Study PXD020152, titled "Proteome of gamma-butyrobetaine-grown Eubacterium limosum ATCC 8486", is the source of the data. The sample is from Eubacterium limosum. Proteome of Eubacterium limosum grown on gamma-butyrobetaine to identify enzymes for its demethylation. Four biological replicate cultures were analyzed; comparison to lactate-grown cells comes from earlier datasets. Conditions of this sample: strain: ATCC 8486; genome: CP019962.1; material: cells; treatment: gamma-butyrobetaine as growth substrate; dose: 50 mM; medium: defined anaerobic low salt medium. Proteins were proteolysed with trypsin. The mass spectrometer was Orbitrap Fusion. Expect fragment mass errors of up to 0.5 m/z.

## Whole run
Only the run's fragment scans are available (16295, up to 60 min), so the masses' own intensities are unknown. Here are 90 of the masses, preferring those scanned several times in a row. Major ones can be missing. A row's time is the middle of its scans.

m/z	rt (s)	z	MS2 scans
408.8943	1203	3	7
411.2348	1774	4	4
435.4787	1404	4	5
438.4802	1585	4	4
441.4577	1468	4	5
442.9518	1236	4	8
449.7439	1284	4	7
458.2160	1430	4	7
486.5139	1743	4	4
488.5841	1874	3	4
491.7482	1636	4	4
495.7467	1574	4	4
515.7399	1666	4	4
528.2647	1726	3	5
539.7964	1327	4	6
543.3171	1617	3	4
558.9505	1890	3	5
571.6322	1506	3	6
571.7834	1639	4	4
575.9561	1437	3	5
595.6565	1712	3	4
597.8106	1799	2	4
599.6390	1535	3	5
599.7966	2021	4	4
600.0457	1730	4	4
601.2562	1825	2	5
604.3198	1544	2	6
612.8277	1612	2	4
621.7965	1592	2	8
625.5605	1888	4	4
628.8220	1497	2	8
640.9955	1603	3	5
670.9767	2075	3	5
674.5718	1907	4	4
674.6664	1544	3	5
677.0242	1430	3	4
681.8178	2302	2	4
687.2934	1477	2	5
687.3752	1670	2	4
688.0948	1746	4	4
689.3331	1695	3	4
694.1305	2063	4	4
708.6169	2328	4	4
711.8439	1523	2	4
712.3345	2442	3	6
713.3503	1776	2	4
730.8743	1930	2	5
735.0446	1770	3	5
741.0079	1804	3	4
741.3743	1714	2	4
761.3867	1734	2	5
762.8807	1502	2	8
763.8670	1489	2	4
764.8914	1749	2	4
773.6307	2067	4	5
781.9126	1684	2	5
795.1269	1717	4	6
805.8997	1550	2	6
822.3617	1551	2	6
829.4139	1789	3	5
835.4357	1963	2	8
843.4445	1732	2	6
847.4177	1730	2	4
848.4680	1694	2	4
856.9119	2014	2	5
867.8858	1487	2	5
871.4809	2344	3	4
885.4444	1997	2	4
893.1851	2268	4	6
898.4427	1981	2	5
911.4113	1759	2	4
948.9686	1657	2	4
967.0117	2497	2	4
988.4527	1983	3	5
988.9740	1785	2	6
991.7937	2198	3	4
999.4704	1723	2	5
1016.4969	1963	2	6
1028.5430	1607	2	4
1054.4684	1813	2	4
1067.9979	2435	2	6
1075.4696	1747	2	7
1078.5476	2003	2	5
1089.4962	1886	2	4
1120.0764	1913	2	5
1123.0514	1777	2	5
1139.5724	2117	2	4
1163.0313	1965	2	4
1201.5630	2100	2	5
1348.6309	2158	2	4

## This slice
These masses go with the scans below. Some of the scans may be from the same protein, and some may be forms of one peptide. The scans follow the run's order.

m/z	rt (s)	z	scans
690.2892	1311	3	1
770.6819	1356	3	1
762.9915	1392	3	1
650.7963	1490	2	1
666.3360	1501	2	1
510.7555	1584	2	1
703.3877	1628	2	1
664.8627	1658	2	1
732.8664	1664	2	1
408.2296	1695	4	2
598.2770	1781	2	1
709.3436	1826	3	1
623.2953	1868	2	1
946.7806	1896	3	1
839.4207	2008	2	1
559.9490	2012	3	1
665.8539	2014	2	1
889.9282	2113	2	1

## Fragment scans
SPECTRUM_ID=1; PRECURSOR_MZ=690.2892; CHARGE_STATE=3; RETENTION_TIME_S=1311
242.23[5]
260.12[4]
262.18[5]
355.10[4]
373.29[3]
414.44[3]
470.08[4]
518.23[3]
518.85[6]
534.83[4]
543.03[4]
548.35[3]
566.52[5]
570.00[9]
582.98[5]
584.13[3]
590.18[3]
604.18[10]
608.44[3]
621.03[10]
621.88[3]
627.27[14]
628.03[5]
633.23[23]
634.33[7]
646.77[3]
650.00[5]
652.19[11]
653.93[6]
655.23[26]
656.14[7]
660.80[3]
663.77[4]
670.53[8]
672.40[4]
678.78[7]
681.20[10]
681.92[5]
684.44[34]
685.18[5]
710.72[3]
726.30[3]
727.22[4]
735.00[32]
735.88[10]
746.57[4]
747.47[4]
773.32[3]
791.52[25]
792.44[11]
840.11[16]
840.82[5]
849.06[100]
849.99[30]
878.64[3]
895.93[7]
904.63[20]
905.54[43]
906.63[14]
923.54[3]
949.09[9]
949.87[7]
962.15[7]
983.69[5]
First choice: DGSIDIC[Carbamidomethyl]GTDHAPHSDEDK
Estimated confidence: confident
Next best: nothing close
Source protein: Dihydroorotase (PTZ04_17430, A0ABT5UW21)
Peak identities: y2 262.18 | y12++ 655.23 | y13++ 735.00 | y14++ 791.52 | y15++ 849.06 | y16++ 905.54 | y16+++ 604.18 | y17++ 949.09 | y17+++ 633.23 | y18+++ 652.19 | b3 260.12 | b17++ 904.63 | b16++ or y15-H2O++ 840.11 | parent-H2O+++ 684.44

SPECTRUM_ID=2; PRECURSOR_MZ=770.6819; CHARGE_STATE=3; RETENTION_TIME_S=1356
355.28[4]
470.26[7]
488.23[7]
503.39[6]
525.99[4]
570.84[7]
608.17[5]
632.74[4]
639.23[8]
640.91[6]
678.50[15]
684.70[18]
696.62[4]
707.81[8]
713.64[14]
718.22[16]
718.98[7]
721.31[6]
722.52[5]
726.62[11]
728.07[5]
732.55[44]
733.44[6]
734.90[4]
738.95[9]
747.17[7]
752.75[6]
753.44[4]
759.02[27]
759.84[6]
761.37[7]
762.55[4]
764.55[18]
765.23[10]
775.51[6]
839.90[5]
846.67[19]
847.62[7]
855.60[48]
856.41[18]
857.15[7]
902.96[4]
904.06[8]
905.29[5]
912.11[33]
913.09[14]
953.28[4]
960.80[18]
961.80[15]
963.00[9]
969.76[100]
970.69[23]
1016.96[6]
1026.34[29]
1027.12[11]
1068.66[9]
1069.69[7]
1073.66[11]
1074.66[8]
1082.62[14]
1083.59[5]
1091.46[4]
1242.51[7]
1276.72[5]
Compared with scan 1, this peptide measures about 241.18 Da heavier. Moved by the same mass, divided by the ion's charge: scan 1's y2 to 503.39 (y4 here), y12++ to 775.51 (y14++ here), y13++ to 855.60 (y15++ here), y14++ to 912.11 (y16++ here), y15++ to 969.76 (y17++ here).
First choice: DGSIDIC[Carbamidomethyl]GTDHAPHSDEDKLK
Estimated confidence: confident
Next best: nothing close
Source protein: Dihydroorotase (PTZ04_17430, A0ABT5UW21)
Peak identities: y4 503.39 | y9 1068.66 | y11 1276.72 | y11++ 639.23 | y12++ 696.62 | y14++ 775.51 | y15++ 855.60 | y16++ 912.11 | y17++ 969.76 | y19+++ 713.64 | y20+++ 732.55 | b5 488.23 | b7 761.37 | b12 1242.51 | b14++ 738.95 | b16++ 839.90 | b20++ 1082.62 | b5-H2O 470.26 | b20-H2O++ 1073.66 | y18+++ or b19+++ 684.70 | y18++ or b19++ 1026.34 | b7 13C 762.55

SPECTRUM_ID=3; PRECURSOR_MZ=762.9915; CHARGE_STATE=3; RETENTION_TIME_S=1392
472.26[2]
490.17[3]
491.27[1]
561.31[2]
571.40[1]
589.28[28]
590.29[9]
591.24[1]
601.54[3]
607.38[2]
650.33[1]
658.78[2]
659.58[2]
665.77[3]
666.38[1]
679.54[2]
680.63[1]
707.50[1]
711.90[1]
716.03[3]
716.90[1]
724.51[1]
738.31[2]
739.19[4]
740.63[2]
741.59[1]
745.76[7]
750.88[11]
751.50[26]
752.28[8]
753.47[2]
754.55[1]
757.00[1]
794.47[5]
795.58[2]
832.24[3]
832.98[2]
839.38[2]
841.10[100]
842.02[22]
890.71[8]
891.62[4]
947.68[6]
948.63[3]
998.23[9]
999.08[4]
First choice: EYTNVYSNDGHNVDNEGTMK
Estimated confidence: probable
Next best: nothing close
Source protein: Dihydroorotase (PTZ04_17430, A0ABT5UW21)
Peak identities: y7 794.47 | y11++ 601.54 | y12++ 658.78 | y13++ 716.03 | y15++ 841.10 | y16++ 890.71 | y17++ 947.68 | y18++ 998.23 | b5 607.38 | b4-H2O 490.17 | b5-H2O 589.28 | b4-H2O 13C 491.27 | y7 13C 795.58

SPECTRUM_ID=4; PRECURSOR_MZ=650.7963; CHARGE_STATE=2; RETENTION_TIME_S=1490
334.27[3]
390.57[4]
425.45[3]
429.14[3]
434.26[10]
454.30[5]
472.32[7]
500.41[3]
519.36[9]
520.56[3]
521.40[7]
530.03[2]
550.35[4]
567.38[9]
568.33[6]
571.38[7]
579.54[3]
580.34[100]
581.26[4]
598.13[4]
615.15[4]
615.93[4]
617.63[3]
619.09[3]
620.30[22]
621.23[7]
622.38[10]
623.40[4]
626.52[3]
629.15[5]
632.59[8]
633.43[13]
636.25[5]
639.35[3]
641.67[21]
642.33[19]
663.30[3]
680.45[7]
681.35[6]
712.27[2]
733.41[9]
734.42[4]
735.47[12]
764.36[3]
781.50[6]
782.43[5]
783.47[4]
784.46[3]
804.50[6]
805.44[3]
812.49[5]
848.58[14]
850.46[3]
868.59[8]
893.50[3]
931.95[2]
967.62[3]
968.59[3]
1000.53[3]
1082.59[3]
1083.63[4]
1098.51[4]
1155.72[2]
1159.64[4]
First choice: SMDYAITETNR
Estimated confidence: confident
Next best: nothing close
Source protein: UvrABC system protein B (uvrB, A0AAC9W3F0)
Peak identities: y4 519.36 | y5 620.30 | y6 733.41 | y7 804.50 | y8 967.62 | y9 1082.59 | b3 334.27 | b7 782.43 | b5-H2O 550.35 | b6-H2O 663.30 | b7-H2O 764.36 | b8-H2O 893.50 | a10 1098.51 | parent-H2O++ 641.67 | y5 13C 621.23 | y6 13C 734.42 | y7 13C 805.44 | y8 13C 968.59

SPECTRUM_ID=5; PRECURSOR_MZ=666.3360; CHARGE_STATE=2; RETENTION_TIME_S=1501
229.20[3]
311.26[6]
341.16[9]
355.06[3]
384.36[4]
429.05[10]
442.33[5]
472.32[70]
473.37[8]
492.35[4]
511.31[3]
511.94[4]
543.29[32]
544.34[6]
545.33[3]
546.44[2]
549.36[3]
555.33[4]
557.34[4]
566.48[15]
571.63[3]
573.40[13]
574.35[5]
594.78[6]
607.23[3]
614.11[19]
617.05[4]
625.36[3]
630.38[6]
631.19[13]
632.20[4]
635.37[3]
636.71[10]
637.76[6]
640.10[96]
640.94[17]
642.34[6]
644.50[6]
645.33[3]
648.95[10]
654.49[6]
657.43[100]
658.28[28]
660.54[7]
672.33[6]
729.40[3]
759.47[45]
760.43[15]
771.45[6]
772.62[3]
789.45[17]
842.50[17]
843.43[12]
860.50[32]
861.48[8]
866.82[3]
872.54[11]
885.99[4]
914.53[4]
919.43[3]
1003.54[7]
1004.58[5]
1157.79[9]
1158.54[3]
First choice: LSQMLSEAPAER
Estimated confidence: confident
Next best: nothing close
Source protein: Dihydroorotase (PTZ04_17430, A0ABT5UW21)
Peak identities: y4 472.32 | y5 543.29 | y6 672.33 | y7 759.47 | y8 872.54 | y9 1003.54 | y10++ 566.48 | b5 573.40 | b6 660.54 | b7 789.45 | b8 860.50 | b11 1157.79 | y6-H2O 654.49 | b3-H2O 311.26 | b4-H2O 442.33 | b5-H2O 555.33 | b6-H2O 642.34 | b7-H2O 771.45 | b8-H2O 842.50 | parent-H2O++ 657.43 | y4 13C 473.37 | y5 13C 544.34 | b5 13C 574.35 | y7 13C 760.43 | b7-H2O 13C 772.62 | b8 13C 861.48 | y9 13C 1004.58

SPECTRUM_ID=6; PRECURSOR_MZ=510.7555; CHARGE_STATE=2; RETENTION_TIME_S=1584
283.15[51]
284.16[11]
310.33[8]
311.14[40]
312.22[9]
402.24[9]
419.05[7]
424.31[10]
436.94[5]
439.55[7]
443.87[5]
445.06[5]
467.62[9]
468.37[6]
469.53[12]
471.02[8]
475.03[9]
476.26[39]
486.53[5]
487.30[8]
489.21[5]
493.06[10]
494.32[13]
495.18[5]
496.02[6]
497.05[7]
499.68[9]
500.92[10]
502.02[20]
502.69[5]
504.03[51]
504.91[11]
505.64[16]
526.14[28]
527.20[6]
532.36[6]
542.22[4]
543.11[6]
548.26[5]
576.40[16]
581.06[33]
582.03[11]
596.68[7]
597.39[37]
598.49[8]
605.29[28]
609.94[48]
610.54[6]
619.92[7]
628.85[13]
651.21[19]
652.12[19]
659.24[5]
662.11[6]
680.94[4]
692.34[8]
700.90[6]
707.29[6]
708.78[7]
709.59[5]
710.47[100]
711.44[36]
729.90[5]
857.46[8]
First choice: YFIASEYK
Estimated confidence: confident
Next best: nothing close
Source protein: Uncharacterized protein (B2M23_11185, A0AAC9QUQ9)
Peak identities: y2 310.33 | y5 597.39 | y6 710.47 | b2 311.14 | b3 424.31 | a2 283.15 | parent-H2O++ 502.02 | y5 13C 598.49

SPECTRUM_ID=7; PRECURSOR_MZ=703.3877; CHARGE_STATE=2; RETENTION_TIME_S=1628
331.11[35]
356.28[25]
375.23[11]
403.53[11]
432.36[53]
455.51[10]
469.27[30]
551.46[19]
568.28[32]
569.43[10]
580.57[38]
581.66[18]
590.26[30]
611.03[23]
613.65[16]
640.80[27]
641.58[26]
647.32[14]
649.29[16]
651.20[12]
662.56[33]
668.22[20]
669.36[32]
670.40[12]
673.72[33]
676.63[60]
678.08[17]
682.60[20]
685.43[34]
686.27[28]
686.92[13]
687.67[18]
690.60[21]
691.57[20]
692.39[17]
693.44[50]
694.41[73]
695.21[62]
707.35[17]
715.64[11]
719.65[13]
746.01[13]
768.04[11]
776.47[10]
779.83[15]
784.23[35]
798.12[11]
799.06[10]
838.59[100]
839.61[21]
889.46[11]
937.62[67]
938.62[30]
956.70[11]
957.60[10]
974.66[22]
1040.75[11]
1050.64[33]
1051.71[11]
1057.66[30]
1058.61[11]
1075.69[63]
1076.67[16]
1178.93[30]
First choice: INQIVFTSATPSK
Estimated confidence: confident
Next best: nothing close
Source protein: UvrABC system protein B (uvrB, A0AAC9W3F0)
Peak identities: y3 331.11 | y4 432.36 | y6 590.26 | y8 838.59 | y9 937.62 | y10 1050.64 | y11 1178.93 | b3 356.28 | b4 469.27 | b5 568.28 | b6 715.64 | b9 974.66 | b10 1075.69 | b5-NH3 551.46 | b9-H2O 956.70 | b10-H2O 1057.66 | parent-H2O++ 694.41 | b5 13C 569.43 | y8 13C 839.61 | y9 13C 938.62 | y10 13C 1051.71 | b10 13C 1076.67

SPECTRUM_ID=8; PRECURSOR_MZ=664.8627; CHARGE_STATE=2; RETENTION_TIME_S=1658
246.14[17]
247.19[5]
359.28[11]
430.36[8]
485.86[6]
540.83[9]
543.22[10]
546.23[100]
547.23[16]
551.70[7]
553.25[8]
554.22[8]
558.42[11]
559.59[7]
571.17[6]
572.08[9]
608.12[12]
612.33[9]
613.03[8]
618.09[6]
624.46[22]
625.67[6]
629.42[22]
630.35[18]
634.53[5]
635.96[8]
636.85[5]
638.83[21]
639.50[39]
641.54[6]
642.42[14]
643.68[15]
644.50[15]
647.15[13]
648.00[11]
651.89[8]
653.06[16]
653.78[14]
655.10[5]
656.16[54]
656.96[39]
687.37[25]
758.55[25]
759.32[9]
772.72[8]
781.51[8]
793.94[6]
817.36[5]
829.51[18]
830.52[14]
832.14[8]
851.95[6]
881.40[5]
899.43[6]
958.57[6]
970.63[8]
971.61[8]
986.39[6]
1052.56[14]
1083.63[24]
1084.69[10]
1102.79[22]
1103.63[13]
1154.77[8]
First choice: ILGSEAAEQALAR
Estimated confidence: confident
Next best: nothing close
Source protein: Carboxylic ester hydrolase (B2M23_01430, A0AAC9QRB8)
Peak identities: y2 246.14 | y3 359.28 | y4 430.36 | y5 558.42 | y6 687.37 | y7 758.55 | y8 829.51 | y9 958.57 | y11 1102.79 | b6 571.17 | b7 642.42 | b9 899.43 | b10 970.63 | b11 1083.63 | b12 1154.77 | b6-H2O 553.25 | b7-H2O 624.46 | b9-H2O 881.40 | parent-H2O++ 656.16 | b11 13C 1084.69 | y11 13C 1103.63

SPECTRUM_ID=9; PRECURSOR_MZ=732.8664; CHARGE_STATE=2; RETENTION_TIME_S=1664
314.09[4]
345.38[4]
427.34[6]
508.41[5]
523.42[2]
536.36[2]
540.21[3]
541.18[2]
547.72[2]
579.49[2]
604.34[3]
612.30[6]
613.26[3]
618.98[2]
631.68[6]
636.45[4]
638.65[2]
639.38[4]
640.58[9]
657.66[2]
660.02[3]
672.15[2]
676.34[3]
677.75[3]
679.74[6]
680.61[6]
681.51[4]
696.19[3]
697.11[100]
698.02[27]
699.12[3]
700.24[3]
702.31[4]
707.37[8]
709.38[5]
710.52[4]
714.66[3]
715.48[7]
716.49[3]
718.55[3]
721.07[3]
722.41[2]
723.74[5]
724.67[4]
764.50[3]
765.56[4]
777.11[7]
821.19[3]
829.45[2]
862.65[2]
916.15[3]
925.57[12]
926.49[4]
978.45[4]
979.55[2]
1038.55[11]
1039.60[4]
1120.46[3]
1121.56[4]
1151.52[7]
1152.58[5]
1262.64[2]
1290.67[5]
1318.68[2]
First choice: NAQLIC[Carbamidomethyl]EQYGIR
Estimated confidence: confident
Next best: nothing close
Source protein: Uncharacterized protein (B2M23_11185, A0AAC9QUQ9)
Peak identities: y3 345.38 | y4 508.41 | y5 636.45 | y6 765.56 | y7 925.57 | y8 1038.55 | y9 1151.52 | y10++ 640.58 | b3 314.09 | b4 427.34 | b6 700.24 | b7 829.45 | b9 1120.46 | b11 1290.67 | b5-NH3 523.42 | y7 13C 926.49 | y8 13C 1039.60 | y9 13C 1152.58

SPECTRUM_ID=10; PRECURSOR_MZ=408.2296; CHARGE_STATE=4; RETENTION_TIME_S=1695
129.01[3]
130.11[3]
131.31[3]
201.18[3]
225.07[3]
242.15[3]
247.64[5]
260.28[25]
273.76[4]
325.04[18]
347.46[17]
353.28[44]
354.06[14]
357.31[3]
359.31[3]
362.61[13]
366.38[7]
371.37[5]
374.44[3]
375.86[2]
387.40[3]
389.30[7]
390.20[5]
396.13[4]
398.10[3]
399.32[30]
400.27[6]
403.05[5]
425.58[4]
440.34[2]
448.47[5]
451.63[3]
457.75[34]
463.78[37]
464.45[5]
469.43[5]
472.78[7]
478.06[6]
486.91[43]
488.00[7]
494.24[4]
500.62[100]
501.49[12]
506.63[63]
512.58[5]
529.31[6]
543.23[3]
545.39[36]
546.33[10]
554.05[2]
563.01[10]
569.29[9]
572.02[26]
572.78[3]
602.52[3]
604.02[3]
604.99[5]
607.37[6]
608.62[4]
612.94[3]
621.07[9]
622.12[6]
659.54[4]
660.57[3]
First choice: IQDHLIHDLGVEIK
Estimated confidence: confident
Next best: nothing close
Source protein: FAD-dependent oxidoreductase (B2M23_03045, A0AAC9QRJ3)
Peak identities: y2 260.28 | y3 389.30 | y5 545.39 | y10++ 569.29 | y12+++ 463.78 | y13+++ 506.63 | b3 357.31 | b4 494.24 | b5 607.37 | b8++ 486.91 | b8+++ 325.04 | b9+++ 362.61 | b10++ 572.02 | b10-H2O++ 563.01 | y5 13C 546.33

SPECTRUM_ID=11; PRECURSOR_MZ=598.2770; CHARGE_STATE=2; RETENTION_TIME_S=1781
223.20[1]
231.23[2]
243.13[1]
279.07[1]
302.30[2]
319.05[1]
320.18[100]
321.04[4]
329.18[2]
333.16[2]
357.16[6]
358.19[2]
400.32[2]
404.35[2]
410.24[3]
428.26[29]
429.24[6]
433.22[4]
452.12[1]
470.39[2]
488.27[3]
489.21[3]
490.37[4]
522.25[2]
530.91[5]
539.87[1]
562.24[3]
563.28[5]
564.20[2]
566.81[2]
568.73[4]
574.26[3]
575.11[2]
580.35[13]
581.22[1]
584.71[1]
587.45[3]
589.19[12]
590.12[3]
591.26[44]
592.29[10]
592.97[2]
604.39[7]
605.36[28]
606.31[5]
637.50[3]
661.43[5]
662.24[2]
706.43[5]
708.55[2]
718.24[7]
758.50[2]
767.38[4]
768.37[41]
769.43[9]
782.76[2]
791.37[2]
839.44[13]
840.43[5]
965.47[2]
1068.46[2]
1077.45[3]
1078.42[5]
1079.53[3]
First choice: GGEIAYDN[Deamidated]GSLV
Estimated confidence: probable
Next best: nothing close
Source protein: Dihydroorotase (PTZ04_17430, A0ABT5UW21)
Peak identities: y5 490.37 | y6 605.36 | y7 768.37 | y8 839.44 | b5 428.26 | b6 591.26 | b7 706.43 | b11 1078.42 | y6-H2O 587.45 | b5-H2O 410.24 | a6 563.28 | parent-H2O++ 589.19 | b5 13C 429.24 | b6 13C 592.29 | y6 13C 606.31 | y7 13C 769.43 | y8 13C 840.43 | b11 13C 1079.53

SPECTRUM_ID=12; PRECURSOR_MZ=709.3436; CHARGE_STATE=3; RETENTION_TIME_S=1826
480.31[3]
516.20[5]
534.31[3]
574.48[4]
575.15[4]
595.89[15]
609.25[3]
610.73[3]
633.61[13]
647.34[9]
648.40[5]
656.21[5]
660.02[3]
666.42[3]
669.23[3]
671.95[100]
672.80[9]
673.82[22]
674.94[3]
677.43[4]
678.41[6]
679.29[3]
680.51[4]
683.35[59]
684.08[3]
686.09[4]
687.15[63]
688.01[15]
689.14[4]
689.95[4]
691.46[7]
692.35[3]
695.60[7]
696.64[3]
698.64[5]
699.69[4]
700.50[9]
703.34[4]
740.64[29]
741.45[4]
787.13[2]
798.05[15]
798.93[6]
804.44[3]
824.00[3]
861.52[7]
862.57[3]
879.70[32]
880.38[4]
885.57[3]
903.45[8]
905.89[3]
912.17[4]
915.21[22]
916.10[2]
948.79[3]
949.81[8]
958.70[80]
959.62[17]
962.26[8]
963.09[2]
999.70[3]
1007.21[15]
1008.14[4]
First choice: LPSAYDNRPLNFEEFEGK
Estimated confidence: confident
Next best: nothing close
Source protein: UvrABC system protein B (uvrB, A0AAC9W3F0)
Peak identities: y4 480.31 | y5 609.25 | y11++ 683.35 | y12++ 740.64 | y13++ 798.05 | y14++ 879.70 | y15++ 915.21 | y16++ 958.70 | y17++ 1007.21 | y17+++ 671.95 | b6 647.34 | b6 13C 648.40

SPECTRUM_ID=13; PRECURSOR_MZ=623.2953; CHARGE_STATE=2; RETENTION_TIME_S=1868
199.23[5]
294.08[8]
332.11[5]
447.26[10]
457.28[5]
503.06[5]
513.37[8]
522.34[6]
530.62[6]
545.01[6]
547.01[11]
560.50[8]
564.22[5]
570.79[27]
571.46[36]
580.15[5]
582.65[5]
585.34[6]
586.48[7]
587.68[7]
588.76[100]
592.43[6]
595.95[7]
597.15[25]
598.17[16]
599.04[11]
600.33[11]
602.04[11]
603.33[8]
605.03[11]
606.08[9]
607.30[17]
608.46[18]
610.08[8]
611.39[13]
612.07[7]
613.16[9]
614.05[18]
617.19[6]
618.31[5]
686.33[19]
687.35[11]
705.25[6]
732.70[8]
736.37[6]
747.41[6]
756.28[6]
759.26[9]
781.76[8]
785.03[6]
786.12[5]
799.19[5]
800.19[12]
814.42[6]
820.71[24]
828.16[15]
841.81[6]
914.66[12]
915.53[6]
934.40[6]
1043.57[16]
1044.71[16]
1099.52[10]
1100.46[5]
First choice: MAEDLTQYFK
Estimated confidence: confident
Next best: nothing close
Source protein: UvrABC system protein B (uvrB, A0AAC9W3F0)
Peak identities: y2 294.08 | y3 457.28 | y4 585.34 | y5 686.33 | y7 914.66 | y8 1043.57 | y8++ 522.34 | b3 332.11 | b4 447.26 | b5 560.50 | b9 1099.52 | b8-H2O 934.40 | y5 13C 687.35 | y7 13C 915.53 | b9 13C 1100.46

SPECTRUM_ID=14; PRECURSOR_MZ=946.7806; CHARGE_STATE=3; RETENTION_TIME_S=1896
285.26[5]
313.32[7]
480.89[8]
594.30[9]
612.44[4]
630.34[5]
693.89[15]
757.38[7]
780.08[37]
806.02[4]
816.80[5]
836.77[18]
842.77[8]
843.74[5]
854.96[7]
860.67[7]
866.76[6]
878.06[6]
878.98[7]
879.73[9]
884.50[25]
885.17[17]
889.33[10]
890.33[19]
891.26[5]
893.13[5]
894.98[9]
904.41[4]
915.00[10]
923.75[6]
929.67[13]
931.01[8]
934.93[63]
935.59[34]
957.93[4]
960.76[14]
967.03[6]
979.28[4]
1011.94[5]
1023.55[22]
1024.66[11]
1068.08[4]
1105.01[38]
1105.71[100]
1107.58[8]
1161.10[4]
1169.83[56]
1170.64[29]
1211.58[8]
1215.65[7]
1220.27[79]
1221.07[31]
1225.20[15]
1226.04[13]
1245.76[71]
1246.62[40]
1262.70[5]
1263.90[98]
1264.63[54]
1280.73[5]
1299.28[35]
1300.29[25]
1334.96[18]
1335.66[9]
First choice: GLAASTEYNFILATHC[Carbamidomethyl]EPETETVER
Estimated confidence: confident
Next best: nothing close
Source protein: Dihydroorotase (PTZ04_17430, A0ABT5UW21)
Peak identities: y8++ 480.89 | y11++ 693.89 | y13++ 780.08 | y15++ 893.13 | y17++ 1023.55 | y18++ 1105.01 | y19++ 1169.83 | y20++ 1220.27 | y21++ 1263.90 | y21+++ 842.77 | y22++ 1299.28 | y23++ 1334.96 | b4 313.32 | b7 630.34 | b12 1280.73 | b7-H2O 612.44 | b9-H2O 889.33 | b12-H2O 1262.70 | b17-H2O++ 931.01 | a4 285.26 | y14++ or y21-H2O+++ 836.77 | y23+++ or b9-NH3 890.33

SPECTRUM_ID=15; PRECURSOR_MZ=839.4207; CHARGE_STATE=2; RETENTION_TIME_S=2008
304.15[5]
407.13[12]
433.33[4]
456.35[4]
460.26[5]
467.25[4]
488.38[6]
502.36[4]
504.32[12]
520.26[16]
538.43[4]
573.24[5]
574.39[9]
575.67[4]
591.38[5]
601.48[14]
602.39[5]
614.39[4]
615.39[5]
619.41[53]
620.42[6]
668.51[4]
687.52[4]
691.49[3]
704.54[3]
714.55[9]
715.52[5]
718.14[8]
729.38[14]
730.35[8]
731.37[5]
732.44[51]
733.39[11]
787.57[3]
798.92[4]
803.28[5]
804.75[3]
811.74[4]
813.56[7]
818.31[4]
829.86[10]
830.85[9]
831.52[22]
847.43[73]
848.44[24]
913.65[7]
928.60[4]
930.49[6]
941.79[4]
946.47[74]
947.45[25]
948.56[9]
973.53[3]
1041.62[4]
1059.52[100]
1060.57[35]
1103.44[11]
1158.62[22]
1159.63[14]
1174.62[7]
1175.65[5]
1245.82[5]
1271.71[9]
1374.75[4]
First choice: YAGDLVLVDLDAEER
Estimated confidence: confident
Next best: nothing close
Source protein: Dihydroorotase (PTZ04_17430, A0ABT5UW21)
Peak identities: y2 304.15 | y3 433.33 | y4 504.32 | y7 847.43 | y8 946.47 | y9 1059.52 | y10 1158.62 | y11 1271.71 | b4 407.13 | b5 520.26 | b8 831.52 | b11 1174.62 | b13 1374.75 | b5-H2O 502.36 | b8-H2O 813.56 | a6 591.38 | b6 or y5 619.41 | b7 or y6 732.44 | y7 13C 848.44 | y8 13C 947.45 | y9 13C 1060.57 | y10 13C 1159.63 | b11 13C 1175.65

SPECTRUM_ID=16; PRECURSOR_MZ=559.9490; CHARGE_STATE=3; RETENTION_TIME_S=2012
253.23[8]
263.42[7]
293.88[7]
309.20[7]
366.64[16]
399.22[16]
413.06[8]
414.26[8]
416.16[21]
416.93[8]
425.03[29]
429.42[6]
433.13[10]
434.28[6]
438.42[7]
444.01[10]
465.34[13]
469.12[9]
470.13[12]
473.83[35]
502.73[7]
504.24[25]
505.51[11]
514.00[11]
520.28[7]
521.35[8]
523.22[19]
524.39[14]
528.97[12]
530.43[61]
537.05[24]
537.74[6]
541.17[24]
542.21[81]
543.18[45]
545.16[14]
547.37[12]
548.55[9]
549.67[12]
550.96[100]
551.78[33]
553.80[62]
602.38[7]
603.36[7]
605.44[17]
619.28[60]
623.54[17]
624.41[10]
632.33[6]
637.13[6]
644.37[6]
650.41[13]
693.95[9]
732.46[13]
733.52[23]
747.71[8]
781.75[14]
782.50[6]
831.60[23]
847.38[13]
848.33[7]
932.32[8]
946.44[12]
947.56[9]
Same neutral mass as scan 15, at another charge and at about the same time. Shared peaks include that scan's b5, b8, y3, y4 and y7.
First choice: YAGDLVLVDLDAEER
Estimated confidence: confident
Next best: nothing close
Source protein: Dihydroorotase (PTZ04_17430, A0ABT5UW21)
Peak identities: y3 433.13 | y4 504.24 | y5 619.28 | y7 847.38 | y12++ 693.95 | b5 520.28 | b8 831.60 | b12++ 623.54 | b7++ or y6++ 366.64 | y8++ or b9++ 473.83 | y9++ or b10++ 530.43 | b7 or y6 732.46 | y8 or b9 946.44 | y7 13C 848.33

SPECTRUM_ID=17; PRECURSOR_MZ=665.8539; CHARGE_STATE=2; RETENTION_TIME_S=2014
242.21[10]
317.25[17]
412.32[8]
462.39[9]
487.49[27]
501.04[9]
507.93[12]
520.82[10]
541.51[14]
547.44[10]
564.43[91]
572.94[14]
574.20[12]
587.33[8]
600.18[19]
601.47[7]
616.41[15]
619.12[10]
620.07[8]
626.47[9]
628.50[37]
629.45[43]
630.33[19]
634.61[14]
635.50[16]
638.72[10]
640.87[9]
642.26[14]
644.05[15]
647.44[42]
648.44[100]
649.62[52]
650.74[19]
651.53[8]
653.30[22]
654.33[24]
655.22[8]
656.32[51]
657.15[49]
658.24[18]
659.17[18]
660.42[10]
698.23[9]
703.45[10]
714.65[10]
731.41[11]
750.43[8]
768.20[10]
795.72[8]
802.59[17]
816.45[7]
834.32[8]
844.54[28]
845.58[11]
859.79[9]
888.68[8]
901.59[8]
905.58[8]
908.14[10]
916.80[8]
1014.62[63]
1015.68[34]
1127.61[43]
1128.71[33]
First choice: VPNYEQIGLLQG
Estimated confidence: probable
Next best: nothing close
Source protein: Uncharacterized protein (B2M23_11185, A0AAC9QUQ9)
Peak identities: y3 317.25 | y5 487.49 | b6 731.41 | b7 844.54 | b8 901.59 | b9 1014.62 | b10 1127.61 | y4-H2O 412.32 | a7 816.45 | b7 13C 845.58 | b9 13C 1015.68 | b10 13C 1128.71

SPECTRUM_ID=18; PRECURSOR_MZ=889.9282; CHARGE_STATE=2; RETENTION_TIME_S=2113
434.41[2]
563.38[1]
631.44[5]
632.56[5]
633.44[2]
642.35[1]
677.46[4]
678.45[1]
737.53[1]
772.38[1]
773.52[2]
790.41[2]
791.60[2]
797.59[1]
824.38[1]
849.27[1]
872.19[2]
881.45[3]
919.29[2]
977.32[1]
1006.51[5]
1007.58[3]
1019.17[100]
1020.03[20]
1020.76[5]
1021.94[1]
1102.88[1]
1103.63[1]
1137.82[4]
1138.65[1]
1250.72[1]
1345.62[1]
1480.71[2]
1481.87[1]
First choice: GQIDDLMSEINETVSK
Estimated confidence: probable
Next best: nothing close
Source protein: UvrABC system protein B (uvrB, A0AAC9W3F0)
Peak identities: y4 434.41 | y5 563.38 | y6 677.46 | y9 1006.51 | y10 1137.82 | y6 13C 678.45 | y9 13C 1007.58 | y10 13C 1138.65

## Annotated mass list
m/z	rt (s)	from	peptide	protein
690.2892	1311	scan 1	DGSIDIC[Carbamidomethyl]GTDHAPHSDEDK	Dihydroorotase (A0ABT5UW21)
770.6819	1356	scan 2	DGSIDIC[Carbamidomethyl]GTDHAPHSDEDKLK	Dihydroorotase (A0ABT5UW21)
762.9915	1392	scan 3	EYTNVYSNDGHNVDNEGTMK	Dihydroorotase (A0ABT5UW21)
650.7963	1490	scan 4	SMDYAITETNR	uvrB
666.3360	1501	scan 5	LSQMLSEAPAER	Dihydroorotase (A0ABT5UW21)
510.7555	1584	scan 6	YFIASEYK	Uncharacterized protein (A0AAC9QUQ9)
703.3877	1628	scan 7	INQIVFTSATPSK	uvrB
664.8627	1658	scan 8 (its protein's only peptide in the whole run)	ILGSEAAEQALAR	Carboxylic ester hydrolase (A0AAC9QRB8) (rests on one peptide)
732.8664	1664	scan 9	NAQLIC[Carbamidomethyl]EQYGIR	Uncharacterized protein (A0AAC9QUQ9)
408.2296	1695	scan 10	IQDHLIHDLGVEIK	FAD-dependent oxidoreductase (A0AAC9QRJ3)
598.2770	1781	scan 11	GGEIAYDN[Deamidated]GSLV	Dihydroorotase (A0ABT5UW21)
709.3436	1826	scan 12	LPSAYDNRPLNFEEFEGK	uvrB
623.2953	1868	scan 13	MAEDLTQYFK	uvrB
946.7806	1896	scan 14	GLAASTEYNFILATHC[Carbamidomethyl]EPETETVER	Dihydroorotase (A0ABT5UW21)
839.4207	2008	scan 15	YAGDLVLVDLDAEER	Dihydroorotase (A0ABT5UW21)
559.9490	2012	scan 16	YAGDLVLVDLDAEER	Dihydroorotase (A0ABT5UW21)
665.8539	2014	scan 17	VPNYEQIGLLQG	Uncharacterized protein (A0AAC9QUQ9)
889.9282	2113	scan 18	GQIDDLMSEINETVSK	uvrB

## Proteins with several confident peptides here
- Scans 1, 2, 3, 5, 11, 14, 15 and 16: 7 peptides of Dihydroorotase (PTZ04_17430, A0ABT5UW21). These scans cover residues 145-164, 166-190, 263-283, 312-323, 335-349 and 379-390 of its 390 residues.
- Scans 4, 7, 12, 13 and 18: 5 peptides of UvrABC system protein B (uvrB, A0AAC9W3F0). These scans cover residues 367-397, 428-443, 456-465 and 558-568 of its 653 residues.
- Scans 6, 9 and 17: 3 peptides of Uncharacterized protein (B2M23_11185, A0AAC9QUQ9). These scans cover residues 52-59, 142-153 and 161-172 of its 172 residues.